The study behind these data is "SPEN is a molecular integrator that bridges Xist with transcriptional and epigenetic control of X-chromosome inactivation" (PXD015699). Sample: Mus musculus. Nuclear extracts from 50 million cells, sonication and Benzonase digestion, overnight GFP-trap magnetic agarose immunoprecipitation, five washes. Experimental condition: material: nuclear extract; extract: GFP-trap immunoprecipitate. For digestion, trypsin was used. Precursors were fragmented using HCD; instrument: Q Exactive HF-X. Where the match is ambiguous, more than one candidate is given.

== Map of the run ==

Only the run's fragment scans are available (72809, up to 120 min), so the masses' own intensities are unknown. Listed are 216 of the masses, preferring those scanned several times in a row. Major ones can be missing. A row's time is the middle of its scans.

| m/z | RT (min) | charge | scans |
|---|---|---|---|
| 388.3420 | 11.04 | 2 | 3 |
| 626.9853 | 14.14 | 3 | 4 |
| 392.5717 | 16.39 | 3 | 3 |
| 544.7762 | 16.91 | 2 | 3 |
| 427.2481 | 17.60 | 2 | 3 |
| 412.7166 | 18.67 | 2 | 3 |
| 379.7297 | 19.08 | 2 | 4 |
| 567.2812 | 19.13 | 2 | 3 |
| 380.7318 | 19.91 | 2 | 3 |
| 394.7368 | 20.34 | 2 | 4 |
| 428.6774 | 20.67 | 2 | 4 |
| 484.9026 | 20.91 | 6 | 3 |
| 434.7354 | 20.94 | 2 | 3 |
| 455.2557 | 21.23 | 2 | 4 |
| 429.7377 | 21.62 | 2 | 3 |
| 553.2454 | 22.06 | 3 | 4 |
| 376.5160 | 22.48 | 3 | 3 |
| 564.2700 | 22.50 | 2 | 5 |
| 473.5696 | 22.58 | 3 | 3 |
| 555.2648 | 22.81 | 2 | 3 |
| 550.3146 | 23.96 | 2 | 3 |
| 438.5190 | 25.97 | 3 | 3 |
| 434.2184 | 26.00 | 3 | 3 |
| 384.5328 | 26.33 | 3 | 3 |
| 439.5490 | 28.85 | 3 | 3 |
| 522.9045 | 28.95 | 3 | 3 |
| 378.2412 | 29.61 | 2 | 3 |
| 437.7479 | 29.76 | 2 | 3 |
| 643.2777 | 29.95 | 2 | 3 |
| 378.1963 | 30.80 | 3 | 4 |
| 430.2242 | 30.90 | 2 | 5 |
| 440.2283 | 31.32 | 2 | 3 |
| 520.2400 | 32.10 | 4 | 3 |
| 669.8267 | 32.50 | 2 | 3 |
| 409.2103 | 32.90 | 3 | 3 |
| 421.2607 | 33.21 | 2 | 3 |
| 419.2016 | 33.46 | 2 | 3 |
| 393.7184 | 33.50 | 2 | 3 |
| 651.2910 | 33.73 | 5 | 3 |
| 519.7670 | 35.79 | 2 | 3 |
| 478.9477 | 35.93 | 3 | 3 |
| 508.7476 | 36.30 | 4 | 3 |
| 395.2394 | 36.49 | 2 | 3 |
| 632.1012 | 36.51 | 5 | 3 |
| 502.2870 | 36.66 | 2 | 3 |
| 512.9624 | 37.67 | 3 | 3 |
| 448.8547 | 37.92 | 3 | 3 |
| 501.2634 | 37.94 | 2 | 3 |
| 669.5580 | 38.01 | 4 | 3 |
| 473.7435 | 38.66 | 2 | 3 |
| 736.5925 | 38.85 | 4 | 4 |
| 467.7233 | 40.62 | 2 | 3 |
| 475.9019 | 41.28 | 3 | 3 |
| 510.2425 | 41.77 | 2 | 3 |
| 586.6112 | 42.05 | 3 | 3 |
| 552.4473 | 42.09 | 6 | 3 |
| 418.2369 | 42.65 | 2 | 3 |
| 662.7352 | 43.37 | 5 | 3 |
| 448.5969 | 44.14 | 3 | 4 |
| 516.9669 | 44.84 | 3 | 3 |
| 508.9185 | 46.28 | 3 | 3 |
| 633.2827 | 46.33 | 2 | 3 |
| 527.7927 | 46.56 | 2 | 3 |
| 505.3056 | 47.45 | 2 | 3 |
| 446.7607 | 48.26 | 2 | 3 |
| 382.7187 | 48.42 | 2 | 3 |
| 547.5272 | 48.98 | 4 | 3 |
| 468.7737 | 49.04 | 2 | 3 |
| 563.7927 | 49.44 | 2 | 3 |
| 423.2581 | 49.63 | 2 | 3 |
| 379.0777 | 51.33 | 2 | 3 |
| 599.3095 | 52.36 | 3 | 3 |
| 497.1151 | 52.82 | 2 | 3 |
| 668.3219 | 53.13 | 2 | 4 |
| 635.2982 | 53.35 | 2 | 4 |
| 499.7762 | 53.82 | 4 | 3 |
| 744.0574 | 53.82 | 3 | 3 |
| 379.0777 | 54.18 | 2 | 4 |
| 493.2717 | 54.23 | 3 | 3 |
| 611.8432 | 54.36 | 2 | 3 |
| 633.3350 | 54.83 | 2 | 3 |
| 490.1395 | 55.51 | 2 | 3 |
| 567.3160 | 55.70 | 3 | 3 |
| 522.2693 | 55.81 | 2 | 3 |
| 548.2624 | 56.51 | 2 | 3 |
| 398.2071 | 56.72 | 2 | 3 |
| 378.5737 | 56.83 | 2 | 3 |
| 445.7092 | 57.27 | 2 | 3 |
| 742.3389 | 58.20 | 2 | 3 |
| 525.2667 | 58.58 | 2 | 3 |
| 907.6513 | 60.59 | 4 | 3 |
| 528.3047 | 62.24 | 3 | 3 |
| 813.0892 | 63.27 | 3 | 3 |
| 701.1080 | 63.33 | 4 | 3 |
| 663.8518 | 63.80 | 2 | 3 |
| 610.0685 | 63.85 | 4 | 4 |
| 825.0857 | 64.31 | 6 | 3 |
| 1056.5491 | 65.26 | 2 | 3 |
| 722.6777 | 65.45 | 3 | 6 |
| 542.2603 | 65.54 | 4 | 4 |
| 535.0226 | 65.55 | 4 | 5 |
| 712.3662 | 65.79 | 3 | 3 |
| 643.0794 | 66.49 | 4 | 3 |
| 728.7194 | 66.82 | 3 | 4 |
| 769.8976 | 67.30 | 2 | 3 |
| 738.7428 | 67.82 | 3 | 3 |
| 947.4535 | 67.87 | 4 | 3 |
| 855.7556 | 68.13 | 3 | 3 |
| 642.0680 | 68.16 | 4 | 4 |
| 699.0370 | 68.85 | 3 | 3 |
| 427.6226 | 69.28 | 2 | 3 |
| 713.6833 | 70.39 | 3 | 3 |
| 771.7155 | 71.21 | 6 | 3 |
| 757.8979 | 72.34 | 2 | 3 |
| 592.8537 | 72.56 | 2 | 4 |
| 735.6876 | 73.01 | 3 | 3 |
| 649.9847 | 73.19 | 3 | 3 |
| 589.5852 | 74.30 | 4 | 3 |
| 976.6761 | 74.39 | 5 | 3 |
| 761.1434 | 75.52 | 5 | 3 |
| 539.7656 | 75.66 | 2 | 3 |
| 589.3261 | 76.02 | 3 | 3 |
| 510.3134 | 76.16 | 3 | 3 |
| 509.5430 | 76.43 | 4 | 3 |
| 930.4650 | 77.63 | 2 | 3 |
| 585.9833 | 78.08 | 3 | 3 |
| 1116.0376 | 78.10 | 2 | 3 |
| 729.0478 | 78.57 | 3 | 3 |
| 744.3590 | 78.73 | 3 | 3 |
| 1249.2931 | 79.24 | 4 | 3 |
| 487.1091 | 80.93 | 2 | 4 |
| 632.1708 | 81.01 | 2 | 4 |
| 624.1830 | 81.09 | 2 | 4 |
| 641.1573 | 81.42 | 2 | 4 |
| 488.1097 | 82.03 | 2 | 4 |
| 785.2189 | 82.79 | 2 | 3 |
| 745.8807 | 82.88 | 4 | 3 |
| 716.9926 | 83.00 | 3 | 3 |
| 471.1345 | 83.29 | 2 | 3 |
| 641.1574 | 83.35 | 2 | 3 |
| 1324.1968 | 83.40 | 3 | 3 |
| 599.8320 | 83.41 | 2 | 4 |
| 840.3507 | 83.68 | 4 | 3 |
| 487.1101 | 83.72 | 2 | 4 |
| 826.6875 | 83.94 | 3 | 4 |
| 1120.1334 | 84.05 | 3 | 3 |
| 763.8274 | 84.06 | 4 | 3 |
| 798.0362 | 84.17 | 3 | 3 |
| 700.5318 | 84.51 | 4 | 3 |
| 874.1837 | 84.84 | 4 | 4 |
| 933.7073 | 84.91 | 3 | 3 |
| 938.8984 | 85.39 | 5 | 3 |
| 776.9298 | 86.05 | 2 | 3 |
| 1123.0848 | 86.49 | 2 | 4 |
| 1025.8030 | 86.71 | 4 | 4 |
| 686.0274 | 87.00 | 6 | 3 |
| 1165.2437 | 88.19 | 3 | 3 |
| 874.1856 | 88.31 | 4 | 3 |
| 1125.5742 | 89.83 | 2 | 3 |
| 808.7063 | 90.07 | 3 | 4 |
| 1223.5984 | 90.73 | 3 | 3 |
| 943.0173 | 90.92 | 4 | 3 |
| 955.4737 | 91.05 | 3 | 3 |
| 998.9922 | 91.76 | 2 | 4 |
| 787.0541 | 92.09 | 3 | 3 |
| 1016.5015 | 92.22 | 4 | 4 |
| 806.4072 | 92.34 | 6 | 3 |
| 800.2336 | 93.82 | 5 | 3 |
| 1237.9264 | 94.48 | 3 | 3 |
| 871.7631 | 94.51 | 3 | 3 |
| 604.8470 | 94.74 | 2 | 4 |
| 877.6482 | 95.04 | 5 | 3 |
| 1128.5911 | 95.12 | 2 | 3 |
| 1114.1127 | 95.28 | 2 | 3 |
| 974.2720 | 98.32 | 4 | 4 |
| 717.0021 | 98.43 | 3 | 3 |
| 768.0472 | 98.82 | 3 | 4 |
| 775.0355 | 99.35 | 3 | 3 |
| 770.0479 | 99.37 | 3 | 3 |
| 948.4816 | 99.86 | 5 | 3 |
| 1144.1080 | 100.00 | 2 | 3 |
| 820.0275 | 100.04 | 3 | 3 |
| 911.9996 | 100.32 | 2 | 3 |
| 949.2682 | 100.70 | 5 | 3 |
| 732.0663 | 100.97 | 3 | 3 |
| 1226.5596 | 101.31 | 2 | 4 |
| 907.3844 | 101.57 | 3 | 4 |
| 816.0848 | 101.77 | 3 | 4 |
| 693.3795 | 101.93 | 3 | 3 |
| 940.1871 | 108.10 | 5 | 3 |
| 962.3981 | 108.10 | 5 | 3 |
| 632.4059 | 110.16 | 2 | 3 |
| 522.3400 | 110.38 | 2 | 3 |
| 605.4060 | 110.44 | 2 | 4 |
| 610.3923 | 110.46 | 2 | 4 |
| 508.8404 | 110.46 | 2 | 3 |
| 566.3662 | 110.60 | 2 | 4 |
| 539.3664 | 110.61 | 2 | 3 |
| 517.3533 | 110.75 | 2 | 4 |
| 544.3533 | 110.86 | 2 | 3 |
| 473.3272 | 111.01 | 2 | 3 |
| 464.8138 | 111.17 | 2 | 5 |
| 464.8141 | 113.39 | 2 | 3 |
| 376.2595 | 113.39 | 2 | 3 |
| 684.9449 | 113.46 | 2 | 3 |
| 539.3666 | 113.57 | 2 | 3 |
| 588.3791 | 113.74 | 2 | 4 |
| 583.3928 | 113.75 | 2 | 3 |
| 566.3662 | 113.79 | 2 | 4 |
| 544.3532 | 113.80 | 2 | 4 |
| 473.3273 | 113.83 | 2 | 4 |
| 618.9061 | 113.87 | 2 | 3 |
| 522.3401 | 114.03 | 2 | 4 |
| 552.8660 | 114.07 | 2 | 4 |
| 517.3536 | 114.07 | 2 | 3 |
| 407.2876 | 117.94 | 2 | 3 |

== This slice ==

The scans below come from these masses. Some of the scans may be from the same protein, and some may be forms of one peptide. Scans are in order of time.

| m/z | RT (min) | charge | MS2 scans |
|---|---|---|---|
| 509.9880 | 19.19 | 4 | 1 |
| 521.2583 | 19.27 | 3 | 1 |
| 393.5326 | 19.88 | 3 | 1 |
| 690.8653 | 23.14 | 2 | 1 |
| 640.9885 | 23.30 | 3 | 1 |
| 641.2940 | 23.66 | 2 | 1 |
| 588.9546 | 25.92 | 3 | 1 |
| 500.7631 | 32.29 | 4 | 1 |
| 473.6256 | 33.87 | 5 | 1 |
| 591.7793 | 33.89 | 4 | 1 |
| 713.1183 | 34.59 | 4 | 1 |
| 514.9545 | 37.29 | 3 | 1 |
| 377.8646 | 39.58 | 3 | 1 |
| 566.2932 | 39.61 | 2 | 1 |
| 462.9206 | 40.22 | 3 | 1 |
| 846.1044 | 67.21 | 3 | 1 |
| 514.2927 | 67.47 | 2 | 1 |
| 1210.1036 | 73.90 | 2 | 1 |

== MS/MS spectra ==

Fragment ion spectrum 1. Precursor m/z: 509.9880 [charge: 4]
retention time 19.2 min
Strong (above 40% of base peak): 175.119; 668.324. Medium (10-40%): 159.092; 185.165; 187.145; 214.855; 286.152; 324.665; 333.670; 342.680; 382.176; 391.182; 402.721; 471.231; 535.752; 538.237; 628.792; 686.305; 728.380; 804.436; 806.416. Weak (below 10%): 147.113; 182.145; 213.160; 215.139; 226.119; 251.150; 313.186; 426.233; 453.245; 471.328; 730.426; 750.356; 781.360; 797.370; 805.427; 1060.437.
What each peak is: 175.119 y(1) +R; 342.680 y(5)^2+; 471.231 y(7)^2+ +QE; 535.752 y(8)^2+ +E; 628.792 y(9)^2+ +W; 686.305 y(10)^2+ +D; 750.356 y(11)^2+ +K; 286.152 b(2) +ER; 538.237 b(4) +HD; 333.670 b(5)^2+ +K; 781.360 b(6) +D; 391.182 b(6)^2+; 324.665 b(5)-H2O^2+; 382.176 b(6)-H2O^2+; 159.092 W immonium
Plausible peptides:
1) ERHDKDWEQESERHR [secure, 99%]

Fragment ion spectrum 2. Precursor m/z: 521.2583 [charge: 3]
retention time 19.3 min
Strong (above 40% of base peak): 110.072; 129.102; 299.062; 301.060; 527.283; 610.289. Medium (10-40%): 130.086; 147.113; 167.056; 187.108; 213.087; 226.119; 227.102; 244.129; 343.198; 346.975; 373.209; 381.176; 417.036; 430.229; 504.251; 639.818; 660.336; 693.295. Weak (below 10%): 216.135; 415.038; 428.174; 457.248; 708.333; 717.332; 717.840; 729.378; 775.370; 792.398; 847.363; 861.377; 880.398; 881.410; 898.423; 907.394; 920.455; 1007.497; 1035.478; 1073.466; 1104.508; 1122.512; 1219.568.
What each peak is: 147.113 y(1) +K; 373.209 y(3) +PE; 187.108 y(3)^2+; 430.229 y(4) +G; 527.283 y(5) +P; 792.398 y(7) +QH; 920.455 y(8) +Q; 1007.497 y(9) +S; 504.251 y(9)^2+; 1122.512 y(10) +D; 1219.568 y(11) +P; 610.289 y(11)^2+; 717.332 y(13)^2+ +DV; 244.129 b(2) +KD; 343.198 b(3) +V; 898.423 b(8); 1035.478 b(9) +H; 708.333 b(13)^2+; 129.102 y(1)-H2O; 130.086 y(1)-NH3; 775.370 y(7)-NH3; 1104.508 y(10)-H2O; 226.119 b(2)-H2O; 227.102 b(2)-NH3; 881.410 b(8)-NH3; 216.135 a(2); 213.087 internal-PD; 381.176 internal-PGPE; 693.295 internal-PDSQQH; 110.072 H immonium; 717.840 y(13)^2+ isotope
Plausible peptides:
1) KDVPDSQQHPGPEK [secure, 99%]

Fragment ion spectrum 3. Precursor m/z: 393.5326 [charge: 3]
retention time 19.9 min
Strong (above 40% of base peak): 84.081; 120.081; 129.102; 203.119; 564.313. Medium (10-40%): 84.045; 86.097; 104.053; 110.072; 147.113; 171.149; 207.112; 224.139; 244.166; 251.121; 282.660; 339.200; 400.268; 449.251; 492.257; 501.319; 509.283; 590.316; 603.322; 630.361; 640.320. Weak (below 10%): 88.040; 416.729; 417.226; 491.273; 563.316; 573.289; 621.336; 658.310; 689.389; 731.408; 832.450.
What each peak is: 147.113 y(1) +K; 400.268 y(3) +PR; 501.319 y(4) +T; 630.361 y(5) +E; 731.408 y(6) +T; 832.450 y(7) +T; 416.729 y(7)^2+; 129.102 y(1)-H2O; 84.045 E-H2O immonium; 84.081 K-NH3 immonium; 104.053 M immonium
Plausible peptides:
1) QSMTTETPRK [probable, 90%]

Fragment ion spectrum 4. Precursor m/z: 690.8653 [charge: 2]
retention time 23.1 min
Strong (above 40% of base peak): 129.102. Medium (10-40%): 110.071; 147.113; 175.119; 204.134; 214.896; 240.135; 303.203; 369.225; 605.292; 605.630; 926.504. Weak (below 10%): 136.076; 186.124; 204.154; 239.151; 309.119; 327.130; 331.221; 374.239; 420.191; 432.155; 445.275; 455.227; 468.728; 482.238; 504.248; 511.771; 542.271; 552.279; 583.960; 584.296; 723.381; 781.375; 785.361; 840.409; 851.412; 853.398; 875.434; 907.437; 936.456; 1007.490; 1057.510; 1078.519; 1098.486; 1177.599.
What each peak is: 147.113 y(1) +K; 204.134 y(2) +G; 303.203 y(3) +V; 374.239 y(4) +A; 445.275 y(5) +A; 926.504 y(9); 327.130 b(3) +[Gln->pyro-Glu]-QSQ; 455.227 b(4) +K; 552.279 b(5) +P; 936.456 b(8) +QQQ; 468.728 b(8)^2+; 1007.490 b(9) +A; 504.248 b(9)^2+; 1078.519 b(10) +A; 1177.599 b(11) +V; 129.102 y(1)-H2O; 186.124 y(2)-H2O; 309.119 b(3)-H2O; 482.238 internal-PQQQ
Plausible peptides:
1) [Gln->pyro-Glu]-QSQKPQQQAAVGK [secure, 99%]

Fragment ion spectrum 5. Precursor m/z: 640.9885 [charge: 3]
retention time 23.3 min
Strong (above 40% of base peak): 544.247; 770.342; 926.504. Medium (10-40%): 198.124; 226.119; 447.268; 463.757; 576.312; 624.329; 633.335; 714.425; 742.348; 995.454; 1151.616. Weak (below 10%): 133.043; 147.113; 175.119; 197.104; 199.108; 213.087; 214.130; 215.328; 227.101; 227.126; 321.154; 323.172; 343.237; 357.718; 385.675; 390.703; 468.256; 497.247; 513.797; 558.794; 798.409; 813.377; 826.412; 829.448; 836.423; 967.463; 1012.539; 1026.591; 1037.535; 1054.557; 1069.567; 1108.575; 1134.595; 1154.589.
What each peak is: 147.113 y(1) +K; 343.237 y(3) +PV; 714.425 y(6) +SQR; 357.718 y(6)^2+; 829.448 y(7) +D; 926.504 y(8) +P; 463.757 y(8)^2+; 1054.557 y(9) +Q; 1151.616 y(10) +P; 576.312 y(10)^2+; 544.247 b(5); 321.154 b(6)^2+ +P; 770.342 b(7) +E; 385.675 b(7)^2+; 995.454 b(9) +PQ; 1037.535 y(9)-NH3; 1134.595 y(10)-NH3; 742.348 a(7); 967.463 a(9); 198.124 internal-PQ-CO; 199.108 internal-EP-CO; 213.087 internal-PD; 226.119 internal-PQ; 227.101 internal-EP; 323.172 internal-PQP
Plausible peptides:
1) RNSGEPEPQPDSQRPVK [secure, 99%]
Apparently also in the isolation window: GRGPELPEKGSR (2+, m/z 641.85): 175.119 y(1); 214.130 b(2); 447.268 y(4); 497.247 b(5); 836.423 b(8); 1012.539 y(9); 1069.567 y(10); 1108.575 b(11)

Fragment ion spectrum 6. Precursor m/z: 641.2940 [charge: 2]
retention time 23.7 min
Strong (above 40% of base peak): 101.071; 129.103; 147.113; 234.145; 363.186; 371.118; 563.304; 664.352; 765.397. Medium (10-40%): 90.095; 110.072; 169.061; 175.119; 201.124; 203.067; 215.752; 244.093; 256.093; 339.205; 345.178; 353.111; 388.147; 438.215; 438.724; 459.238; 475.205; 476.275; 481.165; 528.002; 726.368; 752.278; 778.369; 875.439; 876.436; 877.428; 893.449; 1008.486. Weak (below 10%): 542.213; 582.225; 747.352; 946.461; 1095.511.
What each peak is: 147.113 y(1) +K; 234.145 y(2) +S; 363.186 y(3) +E; 476.275 y(4) +I; 563.304 y(5) +S; 664.352 y(6) +T; 765.397 y(7) +T; 893.449 y(8) +Q; 1008.486 y(9) +D; 1095.511 y(10) +S; 129.103 y(1)-H2O; 345.178 y(3)-H2O; 875.439 y(8)-H2O; 876.436 y(8)-NH3; 438.724 y(8)-NH3^2+; 169.061 b(2)-H2O; 256.093 b(3)-H2O; 371.118 b(4)-H2O; 201.124 internal-SI; 203.067 internal-SD; 244.093 internal-DQ; 388.147 internal-GSDQ; 101.071 Q immonium
Plausible peptides:
1) EGSDQTTSIESK [secure, 99%]

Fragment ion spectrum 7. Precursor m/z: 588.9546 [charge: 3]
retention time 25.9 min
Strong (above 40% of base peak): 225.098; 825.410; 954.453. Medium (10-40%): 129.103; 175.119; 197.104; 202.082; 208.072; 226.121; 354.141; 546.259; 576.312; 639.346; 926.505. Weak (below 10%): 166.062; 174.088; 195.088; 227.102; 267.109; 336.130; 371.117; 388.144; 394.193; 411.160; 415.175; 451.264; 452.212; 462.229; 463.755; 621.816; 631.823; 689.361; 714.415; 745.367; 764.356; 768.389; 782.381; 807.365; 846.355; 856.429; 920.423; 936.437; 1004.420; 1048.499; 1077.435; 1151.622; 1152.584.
Relative to scan 5, this peptide measures about 156.10 Da lighter. Recurring here: that scan's y(6), y(8), y(8)^2+, y(10) and y(10)^2+. Moved by the same mass: that scan's b(5) to 388.144 (b(4) here).
What each peak is: 714.415 y(6); 926.505 y(8) +PD; 463.755 y(8)^2+; 1151.622 y(10) +PQ; 576.312 y(10)^2+; 689.361 y(12)^2+ +PE; 782.381 y(14)^2+ +GE; 202.082 b(2) +NS; 388.144 b(4) +GE; 129.103 y(1)-H2O; 631.823 y(11)-H2O^2+; 745.367 y(13)-NH3^2+; 371.117 b(4)-NH3; 174.088 a(2)
Plausible peptides:
1) NSGEPEPQPDSQRPVK [probable, 90%]

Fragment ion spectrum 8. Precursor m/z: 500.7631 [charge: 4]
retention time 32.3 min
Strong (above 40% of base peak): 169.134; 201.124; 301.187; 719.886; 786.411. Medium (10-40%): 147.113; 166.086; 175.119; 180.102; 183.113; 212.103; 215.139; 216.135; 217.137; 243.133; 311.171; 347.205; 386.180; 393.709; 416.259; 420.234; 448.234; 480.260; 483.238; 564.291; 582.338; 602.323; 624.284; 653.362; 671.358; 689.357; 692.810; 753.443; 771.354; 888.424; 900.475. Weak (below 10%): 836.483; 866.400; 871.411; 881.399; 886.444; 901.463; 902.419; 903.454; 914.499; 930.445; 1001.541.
What each peak is: 175.119 y(1) +R; 416.259 y(3) +QI; 602.323 y(5) +AD; 689.357 y(6) +S; 786.411 y(7) +P; 393.709 y(7)^2+; 914.499 y(8) +K; 1001.541 y(9) +S; 671.358 y(13)^2+; 719.886 y(14)^2+ +P; 480.260 y(14)^3+; 212.103 b(3) +GGP; 311.171 internal-PNV
Plausible peptides:
1) GGPNVHPPAATSKPSADQIR [secure, 99%]

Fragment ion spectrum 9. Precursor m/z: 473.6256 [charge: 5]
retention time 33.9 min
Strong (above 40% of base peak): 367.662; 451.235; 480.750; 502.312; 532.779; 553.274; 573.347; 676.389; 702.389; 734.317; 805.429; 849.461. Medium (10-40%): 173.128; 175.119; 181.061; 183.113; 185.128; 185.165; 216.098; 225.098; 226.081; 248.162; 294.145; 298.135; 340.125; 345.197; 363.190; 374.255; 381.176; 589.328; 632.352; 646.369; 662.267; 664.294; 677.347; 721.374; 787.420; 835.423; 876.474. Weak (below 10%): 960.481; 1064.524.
What each peak is: 175.119 y(1) +R; 345.197 y(5)^2+; 451.235 y(7)^2+ +PD; 225.098 b(2) +HS; 340.125 b(3) +D; 662.267 b(6)-H2O
Plausible peptides:
1) HSDPWGRQDQQQPDRPFNR [probable, 90%]
Apparently also in the isolation window: QNLSQFEAQARK (3+, m/z 473.92): 502.312 y(4); 573.347 y(5); 702.389 y(6); 849.461 y(7)

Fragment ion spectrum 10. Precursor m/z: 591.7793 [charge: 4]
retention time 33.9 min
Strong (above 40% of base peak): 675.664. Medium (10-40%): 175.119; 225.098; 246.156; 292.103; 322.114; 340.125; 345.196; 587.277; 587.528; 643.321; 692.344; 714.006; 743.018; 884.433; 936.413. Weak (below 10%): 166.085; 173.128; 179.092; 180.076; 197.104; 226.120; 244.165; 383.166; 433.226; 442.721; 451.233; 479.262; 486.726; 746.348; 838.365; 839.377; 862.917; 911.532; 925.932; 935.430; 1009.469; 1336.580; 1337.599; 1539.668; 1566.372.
Same neutral mass as scan 9, in a different charge state and at about the same time. The peaks in common include that scan's b(2), b(3), y(1), y(5)^2+ and y(7)^2+.
What each peak is: 175.119 y(1) +R; 345.196 y(5)^2+; 451.233 y(7)^2+ +PD; 643.321 y(10)^2+ +QQQ; 675.664 y(16)^3+; 714.006 y(17)^3+ +D; 743.018 y(18)^3+ +S; 225.098 b(2) +HS; 340.125 b(3) +D; 838.365 b(14)^2+; 884.433 y(7)-NH3; 442.721 y(7)-NH3^2+; 862.917 y(14)-NH3^2+; 322.114 b(3)-H2O; 197.104 a(2); 587.277 precursor-H2O^4+; 587.528 precursor-NH3^4+; 226.120 internal-QP
Plausible peptides:
1) HSDPWGRQDQQQPDRPFNR [probable, 90%]

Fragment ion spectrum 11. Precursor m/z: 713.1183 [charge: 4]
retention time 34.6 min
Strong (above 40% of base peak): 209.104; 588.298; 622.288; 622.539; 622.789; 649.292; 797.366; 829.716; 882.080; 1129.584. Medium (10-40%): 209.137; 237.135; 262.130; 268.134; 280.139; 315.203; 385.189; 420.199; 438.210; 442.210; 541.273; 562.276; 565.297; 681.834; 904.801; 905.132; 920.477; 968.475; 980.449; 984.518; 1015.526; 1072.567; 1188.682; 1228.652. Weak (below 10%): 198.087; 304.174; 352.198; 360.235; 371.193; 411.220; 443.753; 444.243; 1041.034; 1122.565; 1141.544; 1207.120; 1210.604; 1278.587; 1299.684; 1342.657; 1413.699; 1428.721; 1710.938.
What each peak is: 588.298 y(5); 443.753 y(8)^2+ +GKL; 1015.526 y(9) +E; 1072.567 y(10) +G; 1129.584 y(11) +G; 565.297 y(11)^2+; 1228.652 y(12) +V; 1299.684 y(13) +A; 1428.721 y(14) +E; 1041.034 y(20)^2+; 904.801 y(27)^3+; 209.104 b(2) +HA; 280.139 b(3) +A; 438.210 b(5) +SA; 268.134 b(6)^2+ +P; 385.189 b(8)^2+ +PH; 442.210 b(9)^2+ +N; 541.273 b(16)^3+; 262.130 b(3)-H2O; 420.199 b(5)-H2O; 562.276 b(11)-NH3^2+; 371.193 internal-AEAV; 411.220 internal-EPLA; 905.132 y(27)^3+ isotope
Plausible peptides:
1) HAASAPPHNKEPLAEAVGGEGKLPSQEK [secure, 99%]

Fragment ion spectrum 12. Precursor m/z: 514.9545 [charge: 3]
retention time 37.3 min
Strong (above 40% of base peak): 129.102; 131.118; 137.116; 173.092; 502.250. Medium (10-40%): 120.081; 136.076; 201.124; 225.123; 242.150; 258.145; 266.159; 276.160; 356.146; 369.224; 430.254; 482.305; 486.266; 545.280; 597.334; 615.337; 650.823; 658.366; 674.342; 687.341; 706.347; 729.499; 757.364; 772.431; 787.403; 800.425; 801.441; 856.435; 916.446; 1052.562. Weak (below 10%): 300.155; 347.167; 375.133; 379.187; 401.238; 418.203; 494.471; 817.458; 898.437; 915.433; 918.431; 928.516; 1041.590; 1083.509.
What each peak is: 276.160 y(2) +EK; 502.250 y(4) +PE; 615.337 y(5) +I; 486.266 b(4); 687.341 b(6) +SN; 800.425 b(7) +L; 928.516 b(8) +K; 1041.590 b(9) +I; 129.102 y(1)-H2O; 258.145 y(2)-H2O; 772.431 a(7); 356.146 internal-PEE
Plausible peptides:
1) RLTDSNLKIPEEK [secure, 99%]

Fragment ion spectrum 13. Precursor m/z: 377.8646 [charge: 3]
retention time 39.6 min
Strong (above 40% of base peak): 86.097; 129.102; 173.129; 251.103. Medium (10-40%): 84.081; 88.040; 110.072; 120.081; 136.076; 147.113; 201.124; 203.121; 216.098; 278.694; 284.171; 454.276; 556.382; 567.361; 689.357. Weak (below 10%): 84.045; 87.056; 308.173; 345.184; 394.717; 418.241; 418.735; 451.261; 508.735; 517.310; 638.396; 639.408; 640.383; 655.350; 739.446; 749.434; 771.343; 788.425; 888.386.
What each peak is: 147.113 y(1) +K; 284.171 y(2) +H; 454.276 y(4) +GL; 567.361 y(5) +L; 638.396 y(6) +A; 739.446 y(7) +T; 129.102 y(1)-H2O; 418.241 y(8)-H2O^2+; 418.735 y(8)-NH3^2+; 88.040 a(1); 251.103 a(2); 216.098 internal-NT; 308.173 internal-GLH; 84.081 K-NH3 immonium; 86.097 L/I immonium; 87.056 N immonium; 110.072 H immonium; 136.076 Y immonium
Plausible peptides:
1) DYNTALGLHK [secure, 99%]

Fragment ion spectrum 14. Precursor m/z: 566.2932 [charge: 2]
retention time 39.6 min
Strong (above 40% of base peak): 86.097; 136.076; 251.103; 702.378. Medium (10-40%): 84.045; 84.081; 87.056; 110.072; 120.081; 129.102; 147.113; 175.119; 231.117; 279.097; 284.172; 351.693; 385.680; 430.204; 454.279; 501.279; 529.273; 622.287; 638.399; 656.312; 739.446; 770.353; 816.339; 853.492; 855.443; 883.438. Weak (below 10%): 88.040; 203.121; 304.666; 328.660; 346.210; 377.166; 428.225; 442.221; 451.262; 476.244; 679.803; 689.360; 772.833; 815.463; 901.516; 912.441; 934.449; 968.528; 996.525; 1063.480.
The same neutral mass as scan 13, at another charge and at about the same time. The peaks in common include that scan's y(1), y(2), y(4), y(6) and y(7).
What each peak is: 147.113 y(1) +K; 284.172 y(2) +H; 454.279 y(4) +GL; 638.399 y(6) +AL; 739.446 y(7) +T; 853.492 y(8) +N; 279.097 b(2) +DY; 129.102 y(1)-H2O; 88.040 a(1); 251.103 a(2); 84.081 K-NH3 immonium; 86.097 L/I immonium; 87.056 N immonium; 110.072 H immonium; 136.076 Y immonium
Plausible peptides:
1) DYNTALGLHK [secure, 99%]
Apparently also in the isolation window: DGRGAAQNIIPASTGAAK (3+, m/z 566.64): 346.210 y(4); 656.312 b(7); 702.378 y(8); 770.353 b(8); 815.463 y(9); 883.438 b(9); 996.525 b(10)

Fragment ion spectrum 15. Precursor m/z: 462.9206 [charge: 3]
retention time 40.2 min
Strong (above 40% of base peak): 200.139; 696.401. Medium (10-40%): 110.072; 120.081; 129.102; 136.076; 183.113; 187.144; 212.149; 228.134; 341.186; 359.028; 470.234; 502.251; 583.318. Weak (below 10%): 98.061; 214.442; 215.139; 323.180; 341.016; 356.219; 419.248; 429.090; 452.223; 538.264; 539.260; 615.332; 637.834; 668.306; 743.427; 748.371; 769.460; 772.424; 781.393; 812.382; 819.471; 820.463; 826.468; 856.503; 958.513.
Against scan 12, the neutral mass is about 156.10 Da lighter. The peaks in common include that scan's y(4) and y(5). Moved by the same mass: that scan's b(8) to 772.424 (b(7) here).
What each peak is: 502.251 y(4); 615.332 y(5) +I; 743.427 y(6) +K; 856.503 y(7) +L; 215.139 b(2) +LT; 772.424 b(7); 129.102 y(1)-H2O; 187.144 a(2)
Plausible peptides:
1) LTDSNLKIPEEK [probable, 90%]

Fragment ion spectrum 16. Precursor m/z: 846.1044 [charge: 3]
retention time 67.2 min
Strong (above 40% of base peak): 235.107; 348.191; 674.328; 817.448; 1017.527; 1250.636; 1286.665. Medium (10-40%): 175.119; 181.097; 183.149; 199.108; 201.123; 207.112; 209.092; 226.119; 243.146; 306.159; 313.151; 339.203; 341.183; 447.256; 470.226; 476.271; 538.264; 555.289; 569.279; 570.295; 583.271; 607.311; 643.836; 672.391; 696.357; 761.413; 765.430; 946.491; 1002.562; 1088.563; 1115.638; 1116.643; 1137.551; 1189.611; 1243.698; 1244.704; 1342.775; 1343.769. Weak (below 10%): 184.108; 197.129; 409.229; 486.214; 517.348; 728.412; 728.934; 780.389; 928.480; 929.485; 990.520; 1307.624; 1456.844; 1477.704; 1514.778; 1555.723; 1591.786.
What each peak is: 476.271 y(4); 607.311 y(5) +M; 817.448 y(7) +PL; 409.229 y(7)^2+; 946.491 y(8) +E; 1017.527 y(9) +A; 1088.563 y(10) +A; 1189.611 y(11) +T; 1286.665 y(12) +P; 643.836 y(12)^2+; 1514.778 y(14) +DL; 243.146 b(2) +NK; 555.289 b(5) +PSQ; 765.430 b(7) +PL; 1137.551 b(10) +QED; 569.279 b(10)^2+; 1250.636 b(11) +L; 928.480 y(8)-H2O; 226.119 b(2)-NH3; 538.264 b(5)-NH3; 181.097 internal-PT-H2O; 199.108 internal-PT; 201.123 internal-VT; 313.151 internal-PSQ; 339.203 internal-QPL; 341.183 internal-PTAA; 470.226 internal-PTAAE; 570.295 internal-PLMEV; 583.271 internal-PLQED; 696.357 internal-PLQEDL; 929.485 y(8)-H2O isotope
Plausible peptides:
1) NKPSQPLQEDLPTAAEPLMEVTK [secure, 99%]
Apparently also in the isolation window: AYIVQLQIEDLTRK (2+, m/z 845.48): 235.107 b(2); 348.191 b(3); 517.348 y(4); 761.413 y(6); 1002.562 y(8); 1115.638 y(9); 1243.698 y(10); 1342.775 y(11)

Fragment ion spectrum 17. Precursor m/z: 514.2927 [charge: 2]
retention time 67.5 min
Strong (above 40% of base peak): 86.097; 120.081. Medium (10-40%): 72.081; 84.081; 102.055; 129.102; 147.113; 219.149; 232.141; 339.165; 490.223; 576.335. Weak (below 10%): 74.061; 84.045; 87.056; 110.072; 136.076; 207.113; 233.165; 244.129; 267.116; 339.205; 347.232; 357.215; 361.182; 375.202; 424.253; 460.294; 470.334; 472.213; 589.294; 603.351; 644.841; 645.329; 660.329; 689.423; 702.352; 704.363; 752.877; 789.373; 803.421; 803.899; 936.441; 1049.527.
What each peak is: 147.113 y(1) +K; 347.232 y(3) +SI; 576.335 y(5) +TQ; 689.423 y(6) +I; 339.165 b(3) +[Gln->pyro-Glu]-QLN; 129.102 y(1)-H2O; 207.113 b(2)-H2O; 84.045 a(1); 74.061 T immonium; 84.081 K-NH3 immonium; 86.097 L/I immonium; 87.056 N immonium
Plausible peptides:
1) [Gln->pyro-Glu]-QLNITQSIK [secure, 98%]
Apparently also in the isolation window: FVDKLFEAVEEGR (3+, m/z 513.60): 232.141 y(2); 361.182 y(3); 490.223 y(4); 589.294 y(5); 603.351 b(5); 660.329 y(6); 789.373 y(7); 936.441 y(8); 1049.527 y(9)

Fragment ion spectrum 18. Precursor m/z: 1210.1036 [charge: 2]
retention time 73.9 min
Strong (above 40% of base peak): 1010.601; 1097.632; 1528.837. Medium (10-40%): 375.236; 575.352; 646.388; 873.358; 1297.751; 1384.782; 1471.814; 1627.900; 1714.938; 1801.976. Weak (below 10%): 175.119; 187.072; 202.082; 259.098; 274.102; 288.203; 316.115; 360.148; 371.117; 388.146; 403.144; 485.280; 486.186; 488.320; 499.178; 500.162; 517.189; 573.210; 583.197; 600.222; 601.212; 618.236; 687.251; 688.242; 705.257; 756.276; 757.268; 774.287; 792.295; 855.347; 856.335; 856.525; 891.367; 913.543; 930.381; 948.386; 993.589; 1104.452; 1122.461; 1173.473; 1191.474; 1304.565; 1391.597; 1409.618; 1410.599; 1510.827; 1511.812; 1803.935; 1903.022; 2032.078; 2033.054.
What each peak is: 175.119 y(1) +R; 288.203 y(2) +L; 375.236 y(3) +S; 488.320 y(4) +L; 575.352 y(5) +S; 646.388 y(6) +A; 856.525 y(8) +PL; 913.543 y(9) +G; 1010.601 y(10) +P; 1097.632 y(11) +S; 1297.751 y(13) +SI; 1384.782 y(14) +S; 1471.814 y(15) +S; 1528.837 y(16) +G; 1627.900 y(17) +V; 1714.938 y(18) +S; 1801.976 y(19) +S; 1903.022 y(20) +T; 2032.078 y(21) +E; 202.082 b(2) +NS; 388.146 b(4) +GE; 517.189 b(5) +E; 618.236 b(6) +T; 792.295 b(8) +SS; 891.367 b(9) +V; 948.386 b(10) +G; 1122.461 b(12) +SS; 1409.618 b(15) +SIS; 1510.827 y(16)-H2O; 1511.812 y(16)-NH3; 371.117 b(4)-NH3; 499.178 b(5)-H2O; 500.162 b(5)-NH3; 600.222 b(6)-H2O; 601.212 b(6)-NH3; 687.251 b(7)-H2O; 688.242 b(7)-NH3; 774.287 b(8)-H2O; 873.358 b(9)-H2O; 930.381 b(10)-H2O; 1104.452 b(12)-H2O; 1191.474 b(13)-H2O; 1304.565 b(14)-H2O; 1391.597 b(15)-H2O; 187.072 internal-GE; 274.102 internal-SGE; 316.115 internal-GEE; 403.144 internal-SGEE
Plausible peptides:
1) NSGEETSSVGSSSISPGPLASLSLR [secure, 99%]

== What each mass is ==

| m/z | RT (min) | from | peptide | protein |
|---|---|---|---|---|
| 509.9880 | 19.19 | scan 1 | ERHDKDWEQESERHR | Phf3 |
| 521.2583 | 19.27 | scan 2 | KDVPDSQQHPGPEK | Brd4 |
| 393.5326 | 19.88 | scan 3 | QSMTTETPRK | Phf3 |
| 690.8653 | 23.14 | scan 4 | [Gln->pyro-Glu]-QSQKPQQQAAVGK | Phf3 |
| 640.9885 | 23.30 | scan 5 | RNSGEPEPQPDSQRPVK | Phf3 |
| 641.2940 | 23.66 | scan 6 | EGSDQTTSIESK | Phf3 |
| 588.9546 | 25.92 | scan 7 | NSGEPEPQPDSQRPVK | Phf3 |
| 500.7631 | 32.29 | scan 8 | GGPNVHPPAATSKPSADQIR | Phf3 |
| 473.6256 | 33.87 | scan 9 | HSDPWGRQDQQQPDRPFNR | Phf3 |
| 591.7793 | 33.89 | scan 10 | HSDPWGRQDQQQPDRPFNR | Phf3 |
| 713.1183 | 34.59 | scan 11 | HAASAPPHNKEPLAEAVGGEGKLPSQEK | Phf3 |
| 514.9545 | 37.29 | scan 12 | RLTDSNLKIPEEK | Phf3 |
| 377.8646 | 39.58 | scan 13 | DYNTALGLHK | Rbm12b2 (or a close relative) |
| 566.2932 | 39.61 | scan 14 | DYNTALGLHK | Rbm12b2 (or a close relative) |
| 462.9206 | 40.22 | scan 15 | LTDSNLKIPEEK | Phf3 |
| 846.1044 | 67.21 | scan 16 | NKPSQPLQEDLPTAAEPLMEVTK | Phf3 |
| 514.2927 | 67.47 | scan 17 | [Gln->pyro-Glu]-QLNITQSIK | Phf3 |
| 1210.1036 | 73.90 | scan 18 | NSGEETSSVGSSSISPGPLASLSLR | Phf3 |

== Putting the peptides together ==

- Scans 1, 3, 4, 5, 6, 7, 8, 9, 10, 11, 12, 15, 16, 17 and 18: 14 peptides of PHD finger protein 3 (Phf3, B2RQG2). These scans cover residues 438-446, 477-486, 508-524, 604-616, 678-689, 888-907, 921-933, 1389-1411, 1515-1539, 1663-1690, 1881-1899 and 1917-1931 of its 2025 residues.